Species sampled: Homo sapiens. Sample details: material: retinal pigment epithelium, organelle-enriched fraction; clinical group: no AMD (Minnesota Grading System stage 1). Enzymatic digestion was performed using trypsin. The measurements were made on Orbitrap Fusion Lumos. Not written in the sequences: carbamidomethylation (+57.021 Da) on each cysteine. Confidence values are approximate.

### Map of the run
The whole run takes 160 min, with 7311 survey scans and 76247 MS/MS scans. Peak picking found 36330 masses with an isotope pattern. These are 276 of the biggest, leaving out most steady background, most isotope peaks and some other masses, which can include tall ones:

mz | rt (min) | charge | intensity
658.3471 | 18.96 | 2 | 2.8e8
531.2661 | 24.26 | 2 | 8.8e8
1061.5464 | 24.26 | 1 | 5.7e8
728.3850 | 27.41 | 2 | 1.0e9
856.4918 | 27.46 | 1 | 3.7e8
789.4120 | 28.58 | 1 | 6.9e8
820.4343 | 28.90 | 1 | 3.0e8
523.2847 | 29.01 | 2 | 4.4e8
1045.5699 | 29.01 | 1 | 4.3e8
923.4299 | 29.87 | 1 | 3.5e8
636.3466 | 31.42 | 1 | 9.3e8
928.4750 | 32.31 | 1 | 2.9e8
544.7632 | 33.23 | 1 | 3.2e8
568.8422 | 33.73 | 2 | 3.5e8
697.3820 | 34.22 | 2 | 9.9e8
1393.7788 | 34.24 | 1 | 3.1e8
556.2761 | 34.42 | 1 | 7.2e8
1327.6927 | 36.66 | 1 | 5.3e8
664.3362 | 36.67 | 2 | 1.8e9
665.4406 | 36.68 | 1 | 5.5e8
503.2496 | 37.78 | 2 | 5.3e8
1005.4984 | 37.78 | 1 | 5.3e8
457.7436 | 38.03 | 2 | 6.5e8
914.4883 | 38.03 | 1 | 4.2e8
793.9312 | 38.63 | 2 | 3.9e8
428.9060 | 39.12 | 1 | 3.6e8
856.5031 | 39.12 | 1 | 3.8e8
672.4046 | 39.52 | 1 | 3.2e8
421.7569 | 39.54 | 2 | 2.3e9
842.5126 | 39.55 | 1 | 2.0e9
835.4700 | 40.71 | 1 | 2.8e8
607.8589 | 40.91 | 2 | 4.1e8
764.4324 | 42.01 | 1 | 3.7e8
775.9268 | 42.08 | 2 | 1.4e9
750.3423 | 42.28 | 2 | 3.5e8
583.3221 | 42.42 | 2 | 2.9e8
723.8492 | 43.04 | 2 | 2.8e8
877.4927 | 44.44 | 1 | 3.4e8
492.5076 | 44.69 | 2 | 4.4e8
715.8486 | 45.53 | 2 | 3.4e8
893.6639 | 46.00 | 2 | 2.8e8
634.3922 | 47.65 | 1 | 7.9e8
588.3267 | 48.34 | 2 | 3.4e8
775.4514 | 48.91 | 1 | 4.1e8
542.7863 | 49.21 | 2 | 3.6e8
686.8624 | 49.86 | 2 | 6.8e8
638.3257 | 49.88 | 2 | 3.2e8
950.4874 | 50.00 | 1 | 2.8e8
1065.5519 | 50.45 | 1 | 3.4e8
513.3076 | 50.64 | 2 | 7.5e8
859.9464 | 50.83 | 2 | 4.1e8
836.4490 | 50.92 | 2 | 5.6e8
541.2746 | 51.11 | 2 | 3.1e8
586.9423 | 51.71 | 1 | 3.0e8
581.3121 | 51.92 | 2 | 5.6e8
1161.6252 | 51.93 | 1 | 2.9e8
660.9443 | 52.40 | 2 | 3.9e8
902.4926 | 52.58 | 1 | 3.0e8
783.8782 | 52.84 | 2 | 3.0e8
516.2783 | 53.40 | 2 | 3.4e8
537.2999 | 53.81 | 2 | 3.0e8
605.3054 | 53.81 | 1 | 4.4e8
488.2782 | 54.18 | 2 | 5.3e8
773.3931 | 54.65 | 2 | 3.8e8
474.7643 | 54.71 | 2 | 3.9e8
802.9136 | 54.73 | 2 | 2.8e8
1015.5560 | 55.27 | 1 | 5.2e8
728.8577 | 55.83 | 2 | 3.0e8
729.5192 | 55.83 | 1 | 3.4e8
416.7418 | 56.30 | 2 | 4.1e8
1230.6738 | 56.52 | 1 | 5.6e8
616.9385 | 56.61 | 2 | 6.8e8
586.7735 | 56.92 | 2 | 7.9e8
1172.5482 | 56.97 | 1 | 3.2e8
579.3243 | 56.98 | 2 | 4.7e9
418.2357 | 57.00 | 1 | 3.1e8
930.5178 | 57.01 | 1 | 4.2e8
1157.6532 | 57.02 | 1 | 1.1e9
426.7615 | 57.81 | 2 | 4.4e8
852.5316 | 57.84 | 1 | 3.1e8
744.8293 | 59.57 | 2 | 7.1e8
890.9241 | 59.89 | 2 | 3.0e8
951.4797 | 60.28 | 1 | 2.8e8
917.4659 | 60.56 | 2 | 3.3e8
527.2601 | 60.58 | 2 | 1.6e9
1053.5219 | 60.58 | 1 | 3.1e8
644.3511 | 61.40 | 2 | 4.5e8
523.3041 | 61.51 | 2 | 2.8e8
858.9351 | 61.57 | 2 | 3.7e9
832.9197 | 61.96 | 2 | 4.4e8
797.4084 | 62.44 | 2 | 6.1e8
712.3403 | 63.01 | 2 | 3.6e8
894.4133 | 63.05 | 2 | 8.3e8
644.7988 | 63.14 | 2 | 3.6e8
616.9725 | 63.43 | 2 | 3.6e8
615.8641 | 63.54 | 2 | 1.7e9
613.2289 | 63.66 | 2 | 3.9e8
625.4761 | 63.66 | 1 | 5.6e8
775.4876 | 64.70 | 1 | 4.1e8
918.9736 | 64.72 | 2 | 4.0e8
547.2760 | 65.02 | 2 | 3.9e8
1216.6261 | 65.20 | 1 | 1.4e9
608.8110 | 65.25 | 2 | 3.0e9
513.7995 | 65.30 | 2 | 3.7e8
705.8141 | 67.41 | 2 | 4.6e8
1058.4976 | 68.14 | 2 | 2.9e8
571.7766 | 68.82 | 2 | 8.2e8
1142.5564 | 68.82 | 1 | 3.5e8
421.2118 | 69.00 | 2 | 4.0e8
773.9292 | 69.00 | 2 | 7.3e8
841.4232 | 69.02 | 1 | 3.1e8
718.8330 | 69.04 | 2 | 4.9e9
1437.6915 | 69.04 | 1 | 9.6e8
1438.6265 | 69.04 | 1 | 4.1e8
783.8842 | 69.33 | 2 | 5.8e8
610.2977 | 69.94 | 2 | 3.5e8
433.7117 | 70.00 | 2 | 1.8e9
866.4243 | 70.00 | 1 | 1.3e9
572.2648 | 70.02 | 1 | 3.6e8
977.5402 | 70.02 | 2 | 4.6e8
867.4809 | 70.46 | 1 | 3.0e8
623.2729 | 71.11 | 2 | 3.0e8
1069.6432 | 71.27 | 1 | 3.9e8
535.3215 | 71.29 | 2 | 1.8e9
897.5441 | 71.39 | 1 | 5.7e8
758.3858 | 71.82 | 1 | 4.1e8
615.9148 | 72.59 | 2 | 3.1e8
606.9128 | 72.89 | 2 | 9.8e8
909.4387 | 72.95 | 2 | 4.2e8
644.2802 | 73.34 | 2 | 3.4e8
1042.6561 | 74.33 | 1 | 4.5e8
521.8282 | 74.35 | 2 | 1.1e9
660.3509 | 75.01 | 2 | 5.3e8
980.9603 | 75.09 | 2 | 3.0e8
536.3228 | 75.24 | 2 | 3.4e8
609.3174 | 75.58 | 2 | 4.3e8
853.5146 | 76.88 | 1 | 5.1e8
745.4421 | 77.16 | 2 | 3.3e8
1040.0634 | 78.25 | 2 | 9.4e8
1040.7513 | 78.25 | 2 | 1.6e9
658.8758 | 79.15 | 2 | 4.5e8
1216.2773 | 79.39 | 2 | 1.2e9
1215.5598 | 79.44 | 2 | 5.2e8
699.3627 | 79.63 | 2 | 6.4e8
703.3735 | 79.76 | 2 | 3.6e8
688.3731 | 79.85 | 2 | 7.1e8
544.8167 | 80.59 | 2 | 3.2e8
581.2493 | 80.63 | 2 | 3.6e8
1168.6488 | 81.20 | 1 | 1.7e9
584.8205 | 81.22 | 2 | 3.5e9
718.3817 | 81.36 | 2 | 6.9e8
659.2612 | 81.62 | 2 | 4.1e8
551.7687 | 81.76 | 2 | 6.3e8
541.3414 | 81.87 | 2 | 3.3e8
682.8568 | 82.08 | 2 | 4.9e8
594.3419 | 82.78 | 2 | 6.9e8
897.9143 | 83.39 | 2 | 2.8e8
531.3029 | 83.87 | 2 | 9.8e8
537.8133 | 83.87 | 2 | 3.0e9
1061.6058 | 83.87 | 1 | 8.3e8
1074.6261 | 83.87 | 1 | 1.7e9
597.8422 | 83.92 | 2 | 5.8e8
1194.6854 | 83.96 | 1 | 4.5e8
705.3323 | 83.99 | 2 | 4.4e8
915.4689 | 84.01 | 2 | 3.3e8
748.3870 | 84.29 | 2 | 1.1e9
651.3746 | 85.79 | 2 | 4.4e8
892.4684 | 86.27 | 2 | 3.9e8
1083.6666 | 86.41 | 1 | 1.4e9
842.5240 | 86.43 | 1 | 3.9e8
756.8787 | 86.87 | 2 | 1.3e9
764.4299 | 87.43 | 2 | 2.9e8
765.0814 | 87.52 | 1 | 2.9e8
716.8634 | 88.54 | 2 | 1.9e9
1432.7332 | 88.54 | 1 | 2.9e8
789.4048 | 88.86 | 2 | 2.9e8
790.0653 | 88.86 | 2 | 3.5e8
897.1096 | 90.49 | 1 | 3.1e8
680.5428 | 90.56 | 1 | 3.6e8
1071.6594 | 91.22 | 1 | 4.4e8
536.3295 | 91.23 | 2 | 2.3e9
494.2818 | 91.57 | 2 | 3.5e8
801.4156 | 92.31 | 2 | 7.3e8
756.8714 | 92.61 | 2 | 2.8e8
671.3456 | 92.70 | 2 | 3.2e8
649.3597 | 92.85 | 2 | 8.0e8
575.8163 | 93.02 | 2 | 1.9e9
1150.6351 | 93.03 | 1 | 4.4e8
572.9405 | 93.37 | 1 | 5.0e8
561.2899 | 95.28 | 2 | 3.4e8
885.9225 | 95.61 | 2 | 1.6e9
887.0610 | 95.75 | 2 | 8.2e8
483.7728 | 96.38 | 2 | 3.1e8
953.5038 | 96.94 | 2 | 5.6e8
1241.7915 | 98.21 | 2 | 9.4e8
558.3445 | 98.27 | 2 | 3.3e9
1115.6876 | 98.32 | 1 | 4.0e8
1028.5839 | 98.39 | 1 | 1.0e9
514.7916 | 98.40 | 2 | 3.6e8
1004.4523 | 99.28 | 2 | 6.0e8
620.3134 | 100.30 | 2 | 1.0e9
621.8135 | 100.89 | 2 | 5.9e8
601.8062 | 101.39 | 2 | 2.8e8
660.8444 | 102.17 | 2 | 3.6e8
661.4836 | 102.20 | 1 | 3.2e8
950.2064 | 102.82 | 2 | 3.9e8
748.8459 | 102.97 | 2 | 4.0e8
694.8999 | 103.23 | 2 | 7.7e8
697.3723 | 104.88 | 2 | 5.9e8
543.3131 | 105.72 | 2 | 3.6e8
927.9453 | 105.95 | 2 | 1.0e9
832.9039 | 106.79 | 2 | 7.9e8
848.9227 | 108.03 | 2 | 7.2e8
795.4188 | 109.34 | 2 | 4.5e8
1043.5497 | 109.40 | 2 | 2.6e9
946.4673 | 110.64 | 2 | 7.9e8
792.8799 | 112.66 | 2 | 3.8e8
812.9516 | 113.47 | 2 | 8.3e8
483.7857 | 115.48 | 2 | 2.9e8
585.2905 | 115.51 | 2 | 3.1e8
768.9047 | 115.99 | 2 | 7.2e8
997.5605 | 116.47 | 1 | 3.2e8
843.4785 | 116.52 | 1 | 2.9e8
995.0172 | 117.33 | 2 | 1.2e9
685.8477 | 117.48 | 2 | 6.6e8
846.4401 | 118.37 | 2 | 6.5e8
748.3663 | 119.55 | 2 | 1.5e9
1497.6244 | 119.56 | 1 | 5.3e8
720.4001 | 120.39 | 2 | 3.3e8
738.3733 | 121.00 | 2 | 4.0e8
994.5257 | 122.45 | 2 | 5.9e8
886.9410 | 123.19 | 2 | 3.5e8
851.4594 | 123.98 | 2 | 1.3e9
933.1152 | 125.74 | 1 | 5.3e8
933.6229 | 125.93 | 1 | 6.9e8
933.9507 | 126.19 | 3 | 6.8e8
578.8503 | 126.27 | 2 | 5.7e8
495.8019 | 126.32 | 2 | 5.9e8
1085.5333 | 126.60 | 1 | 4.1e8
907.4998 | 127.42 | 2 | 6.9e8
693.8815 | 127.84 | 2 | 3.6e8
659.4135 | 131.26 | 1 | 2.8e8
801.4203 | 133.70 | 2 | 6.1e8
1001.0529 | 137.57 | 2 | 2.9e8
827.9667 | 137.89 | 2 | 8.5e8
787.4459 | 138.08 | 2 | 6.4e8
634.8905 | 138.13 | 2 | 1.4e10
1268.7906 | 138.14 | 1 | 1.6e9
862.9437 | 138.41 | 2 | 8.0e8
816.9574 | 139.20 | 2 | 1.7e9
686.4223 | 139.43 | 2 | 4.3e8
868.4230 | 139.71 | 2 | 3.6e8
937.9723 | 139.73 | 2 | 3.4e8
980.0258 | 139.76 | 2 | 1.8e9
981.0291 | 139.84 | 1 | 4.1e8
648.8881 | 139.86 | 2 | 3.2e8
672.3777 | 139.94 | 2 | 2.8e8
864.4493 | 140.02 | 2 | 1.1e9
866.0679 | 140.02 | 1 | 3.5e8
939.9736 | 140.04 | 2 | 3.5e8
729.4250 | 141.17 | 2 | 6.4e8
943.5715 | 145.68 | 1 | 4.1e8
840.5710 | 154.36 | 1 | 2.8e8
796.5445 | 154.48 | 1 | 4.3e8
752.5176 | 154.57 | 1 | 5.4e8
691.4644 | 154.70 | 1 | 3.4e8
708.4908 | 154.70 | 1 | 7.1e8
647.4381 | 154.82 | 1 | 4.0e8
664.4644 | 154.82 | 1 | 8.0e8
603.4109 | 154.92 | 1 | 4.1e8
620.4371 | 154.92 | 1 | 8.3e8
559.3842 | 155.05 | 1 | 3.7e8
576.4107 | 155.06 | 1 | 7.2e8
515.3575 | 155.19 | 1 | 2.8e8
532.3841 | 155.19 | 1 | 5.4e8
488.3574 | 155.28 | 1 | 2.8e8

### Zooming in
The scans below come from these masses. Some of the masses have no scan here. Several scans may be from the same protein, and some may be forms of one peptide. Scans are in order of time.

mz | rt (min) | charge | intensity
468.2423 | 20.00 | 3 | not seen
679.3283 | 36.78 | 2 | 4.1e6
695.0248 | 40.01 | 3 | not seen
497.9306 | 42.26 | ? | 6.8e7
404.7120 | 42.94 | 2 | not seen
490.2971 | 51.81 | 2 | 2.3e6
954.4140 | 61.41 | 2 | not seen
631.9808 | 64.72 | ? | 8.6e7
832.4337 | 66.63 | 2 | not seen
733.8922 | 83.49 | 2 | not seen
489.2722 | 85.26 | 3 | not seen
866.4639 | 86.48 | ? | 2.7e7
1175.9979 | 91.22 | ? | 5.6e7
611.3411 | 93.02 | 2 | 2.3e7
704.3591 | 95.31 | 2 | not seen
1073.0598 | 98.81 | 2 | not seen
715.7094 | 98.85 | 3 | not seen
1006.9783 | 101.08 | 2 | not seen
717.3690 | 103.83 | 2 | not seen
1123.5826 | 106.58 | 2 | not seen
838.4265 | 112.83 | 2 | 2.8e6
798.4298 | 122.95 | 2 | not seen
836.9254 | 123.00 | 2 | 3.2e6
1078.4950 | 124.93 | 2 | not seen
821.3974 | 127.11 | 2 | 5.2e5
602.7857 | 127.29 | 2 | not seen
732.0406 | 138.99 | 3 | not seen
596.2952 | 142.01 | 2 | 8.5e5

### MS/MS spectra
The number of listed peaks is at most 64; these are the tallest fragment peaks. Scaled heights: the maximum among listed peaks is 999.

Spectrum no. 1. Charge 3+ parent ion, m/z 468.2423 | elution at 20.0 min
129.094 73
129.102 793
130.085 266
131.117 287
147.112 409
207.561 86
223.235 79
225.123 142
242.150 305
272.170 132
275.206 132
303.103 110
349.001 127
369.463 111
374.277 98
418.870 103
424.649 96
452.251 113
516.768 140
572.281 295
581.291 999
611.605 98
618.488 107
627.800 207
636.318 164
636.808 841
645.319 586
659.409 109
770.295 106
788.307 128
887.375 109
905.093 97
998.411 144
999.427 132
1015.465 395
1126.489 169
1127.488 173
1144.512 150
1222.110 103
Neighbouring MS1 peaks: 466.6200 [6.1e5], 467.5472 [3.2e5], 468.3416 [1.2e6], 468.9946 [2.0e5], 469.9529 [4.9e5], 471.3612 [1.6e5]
Interpreted peaks: y1+ at 147.112 | y2+ at 275.206 | y3+ at 374.277 | y5+ at 659.409 | y7++ at 452.251 | y8++ at 516.768 | y9++ at 581.291 | y10++ at 645.319 | b2+ at 242.150 | y1-H2O+ at 129.102 | y1-NH3+ at 130.085 | y9-H2O++ at 572.281 | y10-H2O++ at 636.318 | y10-NH3++ at 636.808 | b2-NH3+ at 225.123
Best hit: LQEEEDREVKK (prob. 0.99)

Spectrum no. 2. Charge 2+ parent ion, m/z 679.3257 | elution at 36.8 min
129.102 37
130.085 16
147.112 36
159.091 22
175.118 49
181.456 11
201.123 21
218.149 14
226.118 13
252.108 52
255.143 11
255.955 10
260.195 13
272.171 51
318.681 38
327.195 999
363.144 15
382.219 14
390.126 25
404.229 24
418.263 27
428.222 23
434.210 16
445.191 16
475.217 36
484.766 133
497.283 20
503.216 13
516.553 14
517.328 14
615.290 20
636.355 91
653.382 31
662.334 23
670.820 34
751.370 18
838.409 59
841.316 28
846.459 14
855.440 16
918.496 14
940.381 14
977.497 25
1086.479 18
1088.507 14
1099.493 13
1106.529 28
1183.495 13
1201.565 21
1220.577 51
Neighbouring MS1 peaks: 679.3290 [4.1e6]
Interpreted peaks: y1+ at 175.118 | y2+ at 272.171 | y5+ at 653.382 | y5++ at 327.195 | y7+ at 855.440 | y7++ at 428.222 | y8++ at 484.766 | b3+ at 390.126 | b4+ at 503.216 | b9+ at 1086.479 | y2-NH3+ at 255.143 | y5-NH3+ at 636.355 | y5-NH3++ at 318.681 | y7-NH3+ at 838.409 | a4+ at 475.217 | parent-NH3++ at 670.820 | int IS at 201.123 | int PQ at 226.118 | int PQR at 382.219
Best hit: Q(-17.03)YDISDPQRPR (prob. 0.65); other (prob. 0.35)

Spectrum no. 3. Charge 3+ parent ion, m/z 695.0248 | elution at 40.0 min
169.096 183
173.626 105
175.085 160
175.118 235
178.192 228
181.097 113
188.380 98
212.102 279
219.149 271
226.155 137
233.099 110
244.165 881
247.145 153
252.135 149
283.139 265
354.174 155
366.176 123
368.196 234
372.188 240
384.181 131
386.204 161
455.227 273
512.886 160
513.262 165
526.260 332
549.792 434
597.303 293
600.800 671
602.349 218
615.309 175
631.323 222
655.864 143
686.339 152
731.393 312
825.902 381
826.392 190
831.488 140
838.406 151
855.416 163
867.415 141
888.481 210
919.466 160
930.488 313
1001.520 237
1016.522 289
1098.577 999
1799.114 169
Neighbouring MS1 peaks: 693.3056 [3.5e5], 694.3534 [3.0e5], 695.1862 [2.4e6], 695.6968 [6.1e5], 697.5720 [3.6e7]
Interpreted peaks: y2+ at 244.165 | y6+ at 602.349 | y7+ at 731.393 | y9+ at 930.488 | y10+ at 1001.520 | y11+ at 1098.577 | y11++ at 549.792 | b5+ at 372.188 | b8+ at 615.309 | y2-H2O+ at 226.155 | b3-H2O+ at 212.102 | b4-H2O+ at 283.139 | b5-H2O+ at 354.174 | b6-H2O+ at 455.227 | b7-H2O+ at 526.260 | b8-H2O+ at 597.303 | int AP at 169.096
Best hit: AASAATAAPTATPAAQESGTIPK (prob. 0.90)

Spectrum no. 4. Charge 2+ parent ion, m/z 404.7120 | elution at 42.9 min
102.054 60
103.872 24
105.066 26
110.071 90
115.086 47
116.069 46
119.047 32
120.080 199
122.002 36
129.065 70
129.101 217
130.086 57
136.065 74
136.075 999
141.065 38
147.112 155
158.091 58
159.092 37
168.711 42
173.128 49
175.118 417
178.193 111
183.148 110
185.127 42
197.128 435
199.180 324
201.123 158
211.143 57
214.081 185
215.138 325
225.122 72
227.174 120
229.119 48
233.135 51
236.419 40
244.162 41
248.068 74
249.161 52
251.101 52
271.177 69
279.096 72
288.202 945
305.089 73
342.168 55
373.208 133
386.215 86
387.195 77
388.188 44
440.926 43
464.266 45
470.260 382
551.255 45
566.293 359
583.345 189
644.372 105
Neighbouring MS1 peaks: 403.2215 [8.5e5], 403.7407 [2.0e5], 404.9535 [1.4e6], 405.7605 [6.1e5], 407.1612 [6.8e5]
Interpreted peaks: no assignments
Best hit: unidentified

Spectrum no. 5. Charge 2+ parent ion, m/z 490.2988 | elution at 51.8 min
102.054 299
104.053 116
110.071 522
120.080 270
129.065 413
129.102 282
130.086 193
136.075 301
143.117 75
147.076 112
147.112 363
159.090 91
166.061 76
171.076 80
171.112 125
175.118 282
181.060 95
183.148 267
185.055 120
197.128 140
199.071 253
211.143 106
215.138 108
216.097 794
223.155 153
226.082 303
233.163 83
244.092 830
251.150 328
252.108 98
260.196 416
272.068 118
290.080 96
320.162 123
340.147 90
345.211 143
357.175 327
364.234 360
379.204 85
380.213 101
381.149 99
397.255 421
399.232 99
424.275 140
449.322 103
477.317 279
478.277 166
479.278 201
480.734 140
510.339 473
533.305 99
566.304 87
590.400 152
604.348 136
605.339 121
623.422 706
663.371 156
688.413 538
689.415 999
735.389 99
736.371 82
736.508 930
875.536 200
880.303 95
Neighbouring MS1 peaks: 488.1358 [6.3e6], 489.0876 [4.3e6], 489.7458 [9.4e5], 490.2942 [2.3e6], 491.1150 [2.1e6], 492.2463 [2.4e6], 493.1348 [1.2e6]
Interpreted peaks: y1+ at 147.112 | y2+ at 260.196 | y3+ at 397.255 | y4+ at 510.339 | y5+ at 623.422 | y6+ at 736.508 | b2+ at 244.092 | b3+ at 357.175 | y1-H2O+ at 129.102 | y1-NH3+ at 130.086 | y7-H2O++ at 424.275 | b2-H2O+ at 226.082 | b3-NH3+ at 340.147 | a2+ at 216.097 | int LH-CO at 223.155 | int LH at 251.150 | int LLH at 364.234 | int LLLH at 477.317 | E immonium at 102.054 | H immonium at 110.071
Best hit: NELLLHLK (prob. 0.99)

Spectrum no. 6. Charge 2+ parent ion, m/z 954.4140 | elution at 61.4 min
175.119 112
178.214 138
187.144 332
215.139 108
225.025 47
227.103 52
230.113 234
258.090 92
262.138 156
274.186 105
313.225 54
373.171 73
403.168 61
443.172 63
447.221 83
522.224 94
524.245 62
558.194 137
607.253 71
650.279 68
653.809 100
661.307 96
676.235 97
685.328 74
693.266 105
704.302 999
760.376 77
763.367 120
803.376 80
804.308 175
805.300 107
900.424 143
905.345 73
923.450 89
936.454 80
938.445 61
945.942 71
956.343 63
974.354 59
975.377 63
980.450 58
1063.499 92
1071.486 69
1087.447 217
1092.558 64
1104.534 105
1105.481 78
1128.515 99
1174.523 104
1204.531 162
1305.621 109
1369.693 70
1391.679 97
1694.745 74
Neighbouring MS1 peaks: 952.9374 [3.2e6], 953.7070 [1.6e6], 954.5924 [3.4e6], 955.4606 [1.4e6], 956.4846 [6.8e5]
Interpreted peaks: y2+ at 262.138 | y4+ at 447.221 | y5+ at 607.253 | y6+ at 704.302 | y7+ at 803.376 | y10+ at 1104.534 | y12++ at 685.328 | b5+ at 676.235 | b6+ at 804.308 | b7+ at 905.345 | b9+ at 1105.481 | b10+ at 1204.531 | y3-NH3+ at 373.171 | b8-H2O+ at 974.354 | b9-H2O+ at 1087.447 | int PCGQ at 443.172 | int PCGQD at 558.194
Best hit: (+42.01)-MDYSHQTSLVPCGQDK (prob. 0.99)

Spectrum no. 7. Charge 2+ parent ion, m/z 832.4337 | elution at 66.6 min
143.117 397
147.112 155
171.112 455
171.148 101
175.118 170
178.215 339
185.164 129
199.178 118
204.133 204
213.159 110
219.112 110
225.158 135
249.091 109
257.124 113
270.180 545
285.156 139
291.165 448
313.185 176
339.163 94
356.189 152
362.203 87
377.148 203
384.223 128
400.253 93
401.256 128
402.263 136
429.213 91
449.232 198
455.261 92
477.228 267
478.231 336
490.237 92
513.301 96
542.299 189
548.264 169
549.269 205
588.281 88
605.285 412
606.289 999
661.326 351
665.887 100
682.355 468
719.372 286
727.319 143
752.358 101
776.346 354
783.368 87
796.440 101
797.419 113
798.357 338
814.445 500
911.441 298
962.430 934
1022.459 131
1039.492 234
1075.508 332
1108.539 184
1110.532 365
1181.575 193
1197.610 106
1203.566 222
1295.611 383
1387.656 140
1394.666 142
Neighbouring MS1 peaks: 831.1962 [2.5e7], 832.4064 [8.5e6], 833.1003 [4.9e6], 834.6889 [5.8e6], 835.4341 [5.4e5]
Interpreted peaks: y1+ at 147.112 | y3+ at 362.203 | y4+ at 449.232 | y6+ at 727.319 | y7+ at 798.357 | y8+ at 911.441 | y9+ at 1039.492 | y10+ at 1110.532 | y11+ at 1181.575 | y12+ at 1295.611 | y13+ at 1394.666 | b2+ at 171.112 | b3+ at 270.180 | y9-NH3+ at 1022.459 | b12-H2O+ at 1197.610 | a2+ at 143.117 | int NAA at 257.124 | int VNA at 285.156 | int VVN at 313.185 | int VNAA at 356.189 | int VVNA at 384.223
Best hit: AVVVNAAQLAS(+27.99)YSQSK (prob. 0.45); AVVVNAAQLASYS(+27.99)QSK (prob. 0.40); other (prob. 0.15)
Same sequence; the site is what is uncertain.

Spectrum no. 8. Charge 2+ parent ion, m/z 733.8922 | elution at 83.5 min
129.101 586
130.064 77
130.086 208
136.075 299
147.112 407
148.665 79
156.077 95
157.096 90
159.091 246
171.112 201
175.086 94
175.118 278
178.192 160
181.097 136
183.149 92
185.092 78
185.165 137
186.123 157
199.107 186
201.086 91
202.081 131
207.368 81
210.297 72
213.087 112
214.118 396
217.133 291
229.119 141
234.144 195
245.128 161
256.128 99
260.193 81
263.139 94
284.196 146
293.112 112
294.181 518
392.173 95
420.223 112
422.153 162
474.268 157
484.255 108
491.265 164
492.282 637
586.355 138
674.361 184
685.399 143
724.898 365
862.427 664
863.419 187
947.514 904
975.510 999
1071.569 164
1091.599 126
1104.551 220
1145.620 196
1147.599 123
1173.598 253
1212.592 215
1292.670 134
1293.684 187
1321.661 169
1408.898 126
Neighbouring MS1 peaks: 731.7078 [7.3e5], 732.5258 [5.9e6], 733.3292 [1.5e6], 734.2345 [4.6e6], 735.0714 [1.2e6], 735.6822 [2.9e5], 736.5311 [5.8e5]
Interpreted peaks: y1+ at 147.112 | y2+ at 294.181 | y4+ at 492.282 | y11+ at 1147.599 | b6+ at 674.361 | b8+ at 862.427 | b9+ at 975.510 | b11+ at 1173.598 | y1-H2O+ at 129.101 | y1-NH3+ at 130.086 | y4-H2O+ at 474.268 | y12-H2O+ at 1292.670 | a9+ at 947.514 | a11+ at 1145.620 | parent-H2O++ at 724.898 | Y immonium at 136.075 | y12-H2O+ iso1 at 1293.684
Best hit: RYPLSGMGLPTFK (prob. 0.99)

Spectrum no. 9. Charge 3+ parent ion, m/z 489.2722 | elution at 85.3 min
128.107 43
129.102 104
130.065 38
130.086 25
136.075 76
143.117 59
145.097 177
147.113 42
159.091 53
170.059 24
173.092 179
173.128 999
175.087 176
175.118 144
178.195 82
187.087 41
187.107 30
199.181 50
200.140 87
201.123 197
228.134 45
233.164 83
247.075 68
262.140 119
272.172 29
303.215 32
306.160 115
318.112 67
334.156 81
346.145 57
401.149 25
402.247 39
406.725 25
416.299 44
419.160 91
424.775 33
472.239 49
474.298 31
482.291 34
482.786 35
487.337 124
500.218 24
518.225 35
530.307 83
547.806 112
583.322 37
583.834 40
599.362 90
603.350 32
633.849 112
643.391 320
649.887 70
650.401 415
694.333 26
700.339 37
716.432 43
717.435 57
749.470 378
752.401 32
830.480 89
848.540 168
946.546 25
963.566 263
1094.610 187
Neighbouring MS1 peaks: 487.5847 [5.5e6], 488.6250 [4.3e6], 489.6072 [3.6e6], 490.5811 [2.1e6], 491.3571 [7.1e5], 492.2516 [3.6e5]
Interpreted peaks: no assignments
Best hit: unidentified
Several fragments fit a peptide of similar m/z: TVTAMDVVYALKR (3+, m/z 489.60): y1+ at 175.118 | b2+ at 201.123 | y2+ at 303.215 | y3+ at 416.299 | y4+ at 487.337 | y5+ at 650.401 | y6+ at 749.470 | y7+ at 848.540 | y8+ at 963.566 | y9+ at 1094.610

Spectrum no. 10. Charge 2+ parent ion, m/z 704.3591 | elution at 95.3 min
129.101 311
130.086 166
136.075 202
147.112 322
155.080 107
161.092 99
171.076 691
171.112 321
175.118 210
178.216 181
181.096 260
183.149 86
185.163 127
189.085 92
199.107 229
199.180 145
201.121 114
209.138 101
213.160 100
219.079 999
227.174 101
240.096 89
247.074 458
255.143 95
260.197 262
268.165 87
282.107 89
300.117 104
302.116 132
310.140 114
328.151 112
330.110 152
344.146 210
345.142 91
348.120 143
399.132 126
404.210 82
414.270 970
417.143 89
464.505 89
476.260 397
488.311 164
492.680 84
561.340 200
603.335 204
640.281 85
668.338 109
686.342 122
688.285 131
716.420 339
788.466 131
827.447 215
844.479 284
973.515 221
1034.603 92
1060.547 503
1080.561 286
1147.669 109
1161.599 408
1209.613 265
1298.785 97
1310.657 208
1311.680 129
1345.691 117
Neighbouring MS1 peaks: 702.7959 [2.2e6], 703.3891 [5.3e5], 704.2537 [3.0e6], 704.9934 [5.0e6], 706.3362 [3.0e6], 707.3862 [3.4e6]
Interpreted peaks: y1+ at 147.112 | y2+ at 260.197 | y4+ at 414.270 | y5+ at 561.340 | y7+ at 788.466 | y9+ at 1080.561 | y10+ at 1209.613 | y11+ at 1310.657 | b2+ at 199.107 | b3+ at 328.151 | y1-H2O+ at 129.101 | y1-NH3+ at 130.086 | b2-H2O+ at 181.096 | b3-H2O+ at 310.140 | a2+ at 171.112 | int PGL at 268.165 | Y immonium at 136.075
Best hit: PTEYENLFPGLK (prob. 0.99)

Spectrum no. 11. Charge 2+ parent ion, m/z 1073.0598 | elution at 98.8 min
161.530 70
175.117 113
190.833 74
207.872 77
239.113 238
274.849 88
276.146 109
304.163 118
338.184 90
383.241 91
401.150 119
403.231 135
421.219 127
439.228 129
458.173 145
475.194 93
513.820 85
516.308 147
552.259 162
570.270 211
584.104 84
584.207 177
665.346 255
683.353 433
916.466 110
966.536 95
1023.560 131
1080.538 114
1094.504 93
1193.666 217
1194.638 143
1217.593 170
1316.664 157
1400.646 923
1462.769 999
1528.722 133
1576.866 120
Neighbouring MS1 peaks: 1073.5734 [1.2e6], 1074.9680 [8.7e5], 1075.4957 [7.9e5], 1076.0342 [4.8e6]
Interpreted peaks: y3+ at 383.241 | y8+ at 966.536 | y9+ at 1023.560 | y11+ at 1193.666 | y14+ at 1462.769 | b2+ at 239.113 | b3+ at 338.184 | b4+ at 439.228 | b5+ at 570.270 | b6+ at 683.353 | b4-H2O+ at 421.219 | b5-H2O+ at 552.259 | b6-H2O+ at 665.346
Best hit: HTVTMIPGDGIGPELMLHVK (prob. 0.90)

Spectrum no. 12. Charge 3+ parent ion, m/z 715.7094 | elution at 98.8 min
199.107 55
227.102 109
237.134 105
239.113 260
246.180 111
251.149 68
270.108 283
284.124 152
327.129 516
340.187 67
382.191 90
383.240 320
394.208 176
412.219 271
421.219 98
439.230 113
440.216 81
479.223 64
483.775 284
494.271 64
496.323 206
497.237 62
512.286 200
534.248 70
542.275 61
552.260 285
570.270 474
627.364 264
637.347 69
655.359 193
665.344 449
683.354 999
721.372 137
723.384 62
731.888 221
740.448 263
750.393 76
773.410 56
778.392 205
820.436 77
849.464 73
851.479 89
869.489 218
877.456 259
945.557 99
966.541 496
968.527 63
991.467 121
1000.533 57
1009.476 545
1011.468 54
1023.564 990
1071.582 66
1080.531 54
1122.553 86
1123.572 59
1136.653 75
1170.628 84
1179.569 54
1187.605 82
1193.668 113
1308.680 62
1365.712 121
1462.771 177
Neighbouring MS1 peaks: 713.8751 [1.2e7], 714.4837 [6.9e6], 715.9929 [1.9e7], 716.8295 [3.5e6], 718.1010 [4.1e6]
The same neutral mass as scan 11, at another charge and at about the same time. Shared peaks include scan 11's b4+, b5+, b6+, y3+, y8+, y9+, y11+ and y14+.
Interpreted peaks: y2+ at 246.180 | y3+ at 383.240 | y4+ at 496.323 | y5+ at 627.364 | y6+ at 740.448 | y7+ at 869.489 | y8+ at 966.541 | y8++ at 483.775 | y9+ at 1023.564 | y9++ at 512.286 | y10+ at 1136.653 | y11+ at 1193.668 | y13+ at 1365.712 | y14+ at 1462.771 | y14++ at 731.888 | b2+ at 239.113 | b4+ at 439.230 | b5+ at 570.270 | b6+ at 683.354 | b10+ at 1009.476 | b11+ at 1122.553 | y7-H2O+ at 851.479 | b4-H2O+ at 421.219 | b5-H2O+ at 552.260 | b6-H2O+ at 665.344 | b10-H2O+ at 991.467 | a5+ at 542.275 | a6+ at 655.359 | int PE-CO at 199.107 | int PE at 227.102 | int HV at 237.134 | int LH at 251.149 | int PGD at 270.108 | int GPE at 284.124 | int PGDG at 327.129 | int PEL at 340.187 | int MLH at 382.191 | int PGDGI at 440.216 | int PGDGIG at 497.237 | int PELMLH at 721.372
Best hit: HTVTMIPGDGIGPELMLHVK (prob. 0.99)

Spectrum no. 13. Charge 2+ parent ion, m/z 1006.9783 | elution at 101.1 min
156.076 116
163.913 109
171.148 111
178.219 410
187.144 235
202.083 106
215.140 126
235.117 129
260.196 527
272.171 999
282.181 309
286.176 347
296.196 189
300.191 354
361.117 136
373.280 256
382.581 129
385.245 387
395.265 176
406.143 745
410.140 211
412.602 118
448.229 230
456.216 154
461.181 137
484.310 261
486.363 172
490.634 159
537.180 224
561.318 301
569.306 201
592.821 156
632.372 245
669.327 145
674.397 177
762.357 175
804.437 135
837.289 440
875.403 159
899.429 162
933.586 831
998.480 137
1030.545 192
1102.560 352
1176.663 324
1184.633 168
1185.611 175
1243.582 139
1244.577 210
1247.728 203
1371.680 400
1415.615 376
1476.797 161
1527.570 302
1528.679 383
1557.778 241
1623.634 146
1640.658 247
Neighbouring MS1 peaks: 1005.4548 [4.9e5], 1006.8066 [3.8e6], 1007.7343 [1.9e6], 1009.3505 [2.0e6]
Interpreted peaks: no assignments
Best hit: not identified

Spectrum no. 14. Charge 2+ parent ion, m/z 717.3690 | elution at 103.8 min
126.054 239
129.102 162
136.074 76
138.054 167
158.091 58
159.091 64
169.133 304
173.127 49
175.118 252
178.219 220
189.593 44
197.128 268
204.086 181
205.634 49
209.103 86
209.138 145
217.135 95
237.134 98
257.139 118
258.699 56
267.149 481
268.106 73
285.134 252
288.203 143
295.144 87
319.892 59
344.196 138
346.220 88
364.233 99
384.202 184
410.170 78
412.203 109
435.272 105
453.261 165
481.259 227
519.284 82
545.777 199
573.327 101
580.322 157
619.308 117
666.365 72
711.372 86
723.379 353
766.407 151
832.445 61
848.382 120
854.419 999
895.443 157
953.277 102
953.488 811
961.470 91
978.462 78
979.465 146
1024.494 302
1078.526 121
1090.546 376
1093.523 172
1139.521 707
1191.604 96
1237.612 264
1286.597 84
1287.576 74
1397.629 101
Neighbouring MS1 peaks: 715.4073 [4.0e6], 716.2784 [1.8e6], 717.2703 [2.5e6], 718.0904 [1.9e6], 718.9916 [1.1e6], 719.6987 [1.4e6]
Interpreted peaks: y1+ at 175.118 | y5+ at 519.284 | y6+ at 666.365 | y7+ at 723.379 | y8+ at 854.419 | y9+ at 953.488 | y10+ at 1090.546 | y10++ at 545.777 | y11+ at 1237.612 | y11++ at 619.308 | b2+ at 197.128 | b3+ at 344.196 | b4+ at 481.259 | b5+ at 580.322 | b6+ at 711.372 | y1-NH3+ at 158.091 | a2+ at 169.133 | a4+ at 453.261 | int HV-CO at 209.138 | int HV at 237.134 | int FH-CO at 257.139 | int FH at 285.134 | int VFH at 384.202
Best hit: PVFHVMGFSVTGR (prob. 0.99)

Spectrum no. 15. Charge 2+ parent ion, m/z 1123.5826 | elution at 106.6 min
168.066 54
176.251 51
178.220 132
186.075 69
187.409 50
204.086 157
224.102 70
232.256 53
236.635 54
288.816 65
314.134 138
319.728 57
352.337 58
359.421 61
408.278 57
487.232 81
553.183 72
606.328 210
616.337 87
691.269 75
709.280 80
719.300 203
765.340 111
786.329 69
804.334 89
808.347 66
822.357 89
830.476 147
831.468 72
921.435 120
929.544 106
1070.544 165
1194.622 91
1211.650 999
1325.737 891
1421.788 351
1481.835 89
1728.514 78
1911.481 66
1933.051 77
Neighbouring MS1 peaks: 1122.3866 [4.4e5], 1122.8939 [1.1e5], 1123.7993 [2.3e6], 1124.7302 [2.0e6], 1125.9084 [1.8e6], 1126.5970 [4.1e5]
Interpreted peaks: y5+ at 616.337 | y7+ at 830.476 | y8+ at 929.544 | y12+ at 1325.737 | y14+ at 1481.835 | b8+ at 765.340 | b9+ at 822.357 | b10+ at 921.435 | y11-NH3+ at 1211.650 | y11-NH3++ at 606.328
Best hit: VLN(-17.03)GPEGDGVPEAVVTLNNQIK (prob. 0.35); other (prob. 0.65)

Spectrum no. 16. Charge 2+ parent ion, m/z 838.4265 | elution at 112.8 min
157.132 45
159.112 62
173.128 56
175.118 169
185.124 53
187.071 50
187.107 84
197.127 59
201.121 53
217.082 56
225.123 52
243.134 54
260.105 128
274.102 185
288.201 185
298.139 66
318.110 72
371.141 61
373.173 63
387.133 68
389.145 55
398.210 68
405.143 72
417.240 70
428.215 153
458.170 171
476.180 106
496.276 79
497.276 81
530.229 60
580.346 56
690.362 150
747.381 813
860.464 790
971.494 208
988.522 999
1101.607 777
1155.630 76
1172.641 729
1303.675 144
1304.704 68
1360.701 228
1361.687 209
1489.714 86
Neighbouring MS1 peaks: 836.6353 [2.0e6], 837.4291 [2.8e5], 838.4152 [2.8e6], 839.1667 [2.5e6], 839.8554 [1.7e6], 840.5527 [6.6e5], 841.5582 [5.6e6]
Interpreted peaks: y1+ at 175.118 | y2+ at 288.201 | y3+ at 417.240 | y5+ at 690.362 | y6+ at 747.381 | y7+ at 860.464 | y8+ at 988.522 | y9+ at 1101.607 | y10+ at 1172.641 | y11+ at 1303.675 | y12+ at 1360.701 | b2+ at 187.107 | b4+ at 373.173 | y8-NH3+ at 971.494 | y10-NH3+ at 1155.630 | b3-H2O+ at 298.139 | a2+ at 159.112 | int EG at 187.071 | int SE at 217.082 | int LE-H2O at 225.123 | int LE at 243.134 | int GMA at 260.105 | int SEG at 274.102 | int EGM at 318.110 | int EGMA at 389.145 | int SEGM at 405.143
Best hit: VSEGMALQLGCLELR (prob. 0.99)

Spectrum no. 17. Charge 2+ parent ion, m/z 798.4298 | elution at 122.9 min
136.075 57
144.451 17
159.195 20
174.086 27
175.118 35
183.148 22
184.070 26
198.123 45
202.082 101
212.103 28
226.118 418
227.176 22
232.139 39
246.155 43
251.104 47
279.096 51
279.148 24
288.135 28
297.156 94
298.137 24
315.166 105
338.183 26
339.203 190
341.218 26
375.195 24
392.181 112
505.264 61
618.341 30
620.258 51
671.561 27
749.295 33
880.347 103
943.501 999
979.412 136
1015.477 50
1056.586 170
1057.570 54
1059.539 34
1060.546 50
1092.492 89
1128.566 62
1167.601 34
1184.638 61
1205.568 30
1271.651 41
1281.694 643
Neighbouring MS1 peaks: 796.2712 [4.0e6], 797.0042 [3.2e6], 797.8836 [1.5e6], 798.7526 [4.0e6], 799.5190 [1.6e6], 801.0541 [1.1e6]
Interpreted peaks: y1+ at 175.118 | y2+ at 246.155 | y3+ at 375.195 | y8+ at 943.501 | y9+ at 1056.586 | y10+ at 1184.638 | y11+ at 1281.694 | b2+ at 202.082 | b3+ at 315.166 | b2-H2O+ at 184.070 | b3-H2O+ at 297.156 | b3-NH3+ at 298.137 | a2+ at 174.086 | int PQ-CO at 198.123 | int PQ at 226.118 | int LPQ at 339.203 | int LNL at 341.218
Best hit: NSLPQIPMLNLEAR (prob. 0.99)
Probably co-isolated: DYLLLVMEGTDDGR (2+, m/z 798.88): y2+ at 232.139 | b2+ at 279.096 | b3+ at 392.181 | b4+ at 505.264 | y6+ at 620.258 | y8+ at 880.347 | y9+ at 979.412 | y10+ at 1092.492

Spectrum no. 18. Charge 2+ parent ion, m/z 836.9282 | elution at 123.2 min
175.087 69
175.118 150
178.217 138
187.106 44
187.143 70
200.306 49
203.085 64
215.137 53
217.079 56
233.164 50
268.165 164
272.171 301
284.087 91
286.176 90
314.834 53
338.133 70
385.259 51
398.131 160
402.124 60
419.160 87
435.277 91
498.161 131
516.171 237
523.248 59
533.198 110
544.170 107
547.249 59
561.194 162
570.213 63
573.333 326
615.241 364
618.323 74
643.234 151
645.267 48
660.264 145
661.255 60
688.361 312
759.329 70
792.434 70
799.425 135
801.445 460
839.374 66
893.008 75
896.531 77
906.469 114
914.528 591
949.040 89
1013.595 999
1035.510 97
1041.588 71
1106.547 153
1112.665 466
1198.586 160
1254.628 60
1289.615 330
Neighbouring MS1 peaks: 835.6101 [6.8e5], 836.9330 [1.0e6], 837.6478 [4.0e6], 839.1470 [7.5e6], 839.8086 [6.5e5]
Interpreted peaks: y1+ at 175.118 | y2+ at 272.171 | y3+ at 385.259 | y5+ at 573.333 | y6+ at 688.361 | y7+ at 801.445 | y8+ at 914.528 | y9+ at 1013.595 | y10+ at 1112.665 | b3+ at 284.087 | b4+ at 398.131 | b5+ at 561.194 | b6+ at 660.264 | b7+ at 759.329 | b5-NH3+ at 544.170 | b6-NH3+ at 643.234 | a5+ at 533.198 | int TL-CO at 187.143 | int TL at 215.137
Best hit: D(-18.01)GENYVVLLDSTLPR (prob. 0.80); DGE(-18.01)NYVVLLDSTLPR (prob. 0.05); other (prob. 0.15)
Same sequence; the site is what is uncertain.

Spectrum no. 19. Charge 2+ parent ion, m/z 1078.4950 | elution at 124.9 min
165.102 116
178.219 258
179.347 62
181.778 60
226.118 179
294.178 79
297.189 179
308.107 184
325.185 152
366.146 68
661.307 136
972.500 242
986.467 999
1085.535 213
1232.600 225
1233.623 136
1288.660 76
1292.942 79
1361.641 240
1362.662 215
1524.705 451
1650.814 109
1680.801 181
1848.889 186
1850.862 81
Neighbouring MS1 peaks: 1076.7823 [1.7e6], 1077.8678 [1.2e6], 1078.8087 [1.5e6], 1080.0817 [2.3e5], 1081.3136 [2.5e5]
Interpreted peaks: y6+ at 661.307 | y9+ at 986.467 | y10+ at 1085.535 | y11+ at 1232.600 | y12+ at 1361.641 | y13+ at 1524.705 | y17+ at 1848.889 | b2+ at 308.107 | int PAG at 226.118 | int PAGV at 325.185
Best hit: FCPAGVYEFVPVEQGD(-18.01)GFR (prob. 0.35); other (prob. 0.65)

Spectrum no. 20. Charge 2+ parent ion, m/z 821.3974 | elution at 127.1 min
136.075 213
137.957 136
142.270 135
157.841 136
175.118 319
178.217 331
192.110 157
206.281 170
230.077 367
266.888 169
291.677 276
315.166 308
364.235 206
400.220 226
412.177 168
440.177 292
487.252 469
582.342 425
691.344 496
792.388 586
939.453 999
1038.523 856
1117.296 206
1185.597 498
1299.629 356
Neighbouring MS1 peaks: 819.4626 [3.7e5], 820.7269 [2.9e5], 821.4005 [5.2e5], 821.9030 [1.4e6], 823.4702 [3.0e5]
Interpreted peaks: y4+ at 400.220 | y5+ at 487.252 | y7+ at 691.344 | y8+ at 792.388 | y9+ at 939.453 | y10+ at 1038.523 | y11+ at 1185.597 | y12+ at 1299.629 | b3+ at 230.077 | b5-NH3+ at 440.177
Best hit: GGDINFVFTGFSVN(-17.03)GK (prob. 0.70); other (prob. 0.30)

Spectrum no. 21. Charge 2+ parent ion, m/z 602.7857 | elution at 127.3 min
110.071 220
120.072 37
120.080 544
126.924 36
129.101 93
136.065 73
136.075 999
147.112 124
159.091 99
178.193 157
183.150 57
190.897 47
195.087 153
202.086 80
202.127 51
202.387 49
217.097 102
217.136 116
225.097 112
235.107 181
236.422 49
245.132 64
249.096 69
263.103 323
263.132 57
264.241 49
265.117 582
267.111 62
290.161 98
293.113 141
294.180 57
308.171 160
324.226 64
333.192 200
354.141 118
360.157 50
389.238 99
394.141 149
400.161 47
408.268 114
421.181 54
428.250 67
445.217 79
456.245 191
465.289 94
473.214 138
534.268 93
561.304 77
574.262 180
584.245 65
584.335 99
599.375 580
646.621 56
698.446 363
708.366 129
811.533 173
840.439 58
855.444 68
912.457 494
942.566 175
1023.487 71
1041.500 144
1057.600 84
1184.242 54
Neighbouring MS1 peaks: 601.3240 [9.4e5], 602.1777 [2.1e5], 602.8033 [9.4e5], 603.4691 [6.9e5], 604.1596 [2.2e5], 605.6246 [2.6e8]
Interpreted peaks: y1+ at 147.112 | y2+ at 333.192 | y4+ at 561.304 | y5+ at 708.366 | y6+ at 855.444 | y7+ at 912.457 | y8+ at 1041.500 | b2+ at 293.113 | y1-H2O+ at 129.101 | y8-H2O+ at 1023.487 | a2+ at 265.117 | F immonium at 120.080 | Y immonium at 136.075 | W immonium at 159.091
Best hit: YEGFFS(+27.99)LWK (prob. 0.85); other (prob. 0.15)

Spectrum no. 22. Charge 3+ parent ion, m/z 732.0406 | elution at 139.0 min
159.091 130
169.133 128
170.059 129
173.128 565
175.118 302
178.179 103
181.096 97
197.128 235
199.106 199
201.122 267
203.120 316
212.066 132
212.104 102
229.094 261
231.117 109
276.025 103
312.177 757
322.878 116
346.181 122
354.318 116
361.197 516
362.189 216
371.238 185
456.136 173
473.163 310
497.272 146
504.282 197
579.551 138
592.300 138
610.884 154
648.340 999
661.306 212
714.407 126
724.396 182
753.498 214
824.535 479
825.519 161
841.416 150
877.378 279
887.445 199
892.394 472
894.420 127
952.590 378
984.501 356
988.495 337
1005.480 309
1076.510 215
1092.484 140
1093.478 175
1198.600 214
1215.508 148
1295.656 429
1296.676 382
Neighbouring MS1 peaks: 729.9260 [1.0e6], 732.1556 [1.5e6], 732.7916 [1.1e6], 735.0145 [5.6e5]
Interpreted peaks: y1+ at 175.118 | y2+ at 312.177 | y7+ at 841.416 | y8+ at 988.495 | y11+ at 1295.656 | y11++ at 648.340 | b2+ at 229.094 | b4+ at 473.163 | b2-NH3+ at 212.066 | b4-NH3+ at 456.136 | b10-NH3+ at 1076.510
Best hit: NNEDISIIPPLFTVS(+27.99)VDHR (prob. 0.25); NNEDISIIPPLFT(+27.99)VSVDHR (prob. 0.10); other (prob. 0.65)
Same sequence; the site is what is uncertain.

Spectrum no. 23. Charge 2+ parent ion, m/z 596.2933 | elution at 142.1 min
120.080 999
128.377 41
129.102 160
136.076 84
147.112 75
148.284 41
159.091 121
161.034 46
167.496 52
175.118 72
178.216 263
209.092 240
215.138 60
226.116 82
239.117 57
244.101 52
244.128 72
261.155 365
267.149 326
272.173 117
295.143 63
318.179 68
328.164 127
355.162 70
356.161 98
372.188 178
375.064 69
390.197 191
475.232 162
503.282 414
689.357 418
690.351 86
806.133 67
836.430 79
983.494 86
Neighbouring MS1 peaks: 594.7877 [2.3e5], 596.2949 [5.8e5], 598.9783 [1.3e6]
Interpreted peaks: y1+ at 147.112 | y2+ at 261.155 | y3+ at 390.197 | y4+ at 503.282 | y5+ at 689.357 | y6+ at 836.430 | y7+ at 983.494 | b2+ at 209.092 | b3+ at 356.161 | y1-H2O+ at 129.102 | y2-NH3+ at 244.128 | y3-H2O+ at 372.188 | a3+ at 328.164 | int FF-CO at 267.149 | int FF at 295.143 | F immonium at 120.080 | W immonium at 159.091
Best hit: (-17.03)-QPFFWLENK (prob. 0.99)

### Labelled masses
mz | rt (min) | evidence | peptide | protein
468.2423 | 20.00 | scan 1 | LQEEEDREVKK | RASSF2
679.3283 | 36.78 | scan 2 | Q(-17.03)YDISDPQRPR (uncertain) | SELENBP1, if the peptide is right
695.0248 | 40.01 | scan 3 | AASAATAAPTATPAAQESGTIPK | AGPS
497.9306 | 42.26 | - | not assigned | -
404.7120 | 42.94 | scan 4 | not assigned | -
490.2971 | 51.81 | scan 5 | NELLLHLK | RASSF2
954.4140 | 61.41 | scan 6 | (+42.01)-MDYSHQTSLVPCGQDK | RASSF2
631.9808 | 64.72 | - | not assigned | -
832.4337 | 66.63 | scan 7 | AVVVNAAQLAS(+27.99)YSQSK (site uncertain) | SLC25A11
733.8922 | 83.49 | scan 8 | RYPLSGMGLPTFK | AGPS
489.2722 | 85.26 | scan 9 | not assigned | -
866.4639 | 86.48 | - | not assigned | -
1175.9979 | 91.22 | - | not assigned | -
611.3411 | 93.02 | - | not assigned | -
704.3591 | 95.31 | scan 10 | PTEYENLFPGLK | COPB2
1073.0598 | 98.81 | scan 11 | HTVTMIPGDGIGPELMLHVK | IDH3G
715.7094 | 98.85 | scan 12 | HTVTMIPGDGIGPELMLHVK | IDH3G
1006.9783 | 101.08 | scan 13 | not assigned | -
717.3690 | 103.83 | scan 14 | PVFHVMGFSVTGR | NOMO2 (or a close relative)
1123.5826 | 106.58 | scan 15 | VLN(-17.03)GPEGDGVPEAVVTLNNQIK (only a guess) | NOMO2 (or a close relative), if the peptide is right
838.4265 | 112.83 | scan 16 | VSEGMALQLGCLELR | PTK2B
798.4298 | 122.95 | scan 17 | NSLPQIPMLNLEAR | PTK2B
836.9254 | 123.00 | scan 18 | D(-18.01)GENYVVLLDSTLPR (site uncertain) | NOMO2 (or a close relative)
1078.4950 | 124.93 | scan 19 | FCPAGVYEFVPVEQGD(-18.01)GFR (only a guess) | ETFDH, if the peptide is right
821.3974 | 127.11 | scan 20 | GGDINFVFTGFSVN(-17.03)GK (uncertain) | NOMO2 (or a close relative), if the peptide is right
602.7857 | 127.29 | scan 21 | YEGFFS(+27.99)LWK | SLC25A11
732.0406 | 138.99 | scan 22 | NNEDISIIPPLFTVS(+27.99)VDHR (only a guess) | SSR4, if the peptide is right
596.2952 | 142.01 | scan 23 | (-17.03)-QPFFWLENK | PTK2B

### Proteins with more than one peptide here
- Scans 1, 5 and 6: 3 peptides of Ras association domain-containing protein 2 (RASSF2, P50749). These scans cover residues 1-16, 21-28 and 290-300 of its 326 residues.
- Scans 3 and 8: 2 peptides of Alkyldihydroxyacetonephosphate synthase, peroxisomal (AGPS, O00116). These scans cover residues 63-85 and 117-129 of its 658 residues.
- Scans 7 and 21: 2 peptides of Mitochondrial 2-oxoglutarate/malate carrier protein (SLC25A11, Q02978). These scans cover residues 191-206 and 272-280 of its 314 residues.
- Scans 14 and 18: 2 peptides of BOS complex subunit NOMO2 (NOMO2, Q5JPE7). These scans cover residues 322-334 and 1106-1120 of its 1267 residues. Each could also come from a close relative. Scans 15 and 20 may belong here too.
- Scans 16, 17 and 23: 3 peptides of Protein-tyrosine kinase 2-beta (PTK2B, Q14289). These scans cover residues 170-184, 374-387 and 624-632 of its 1009 residues.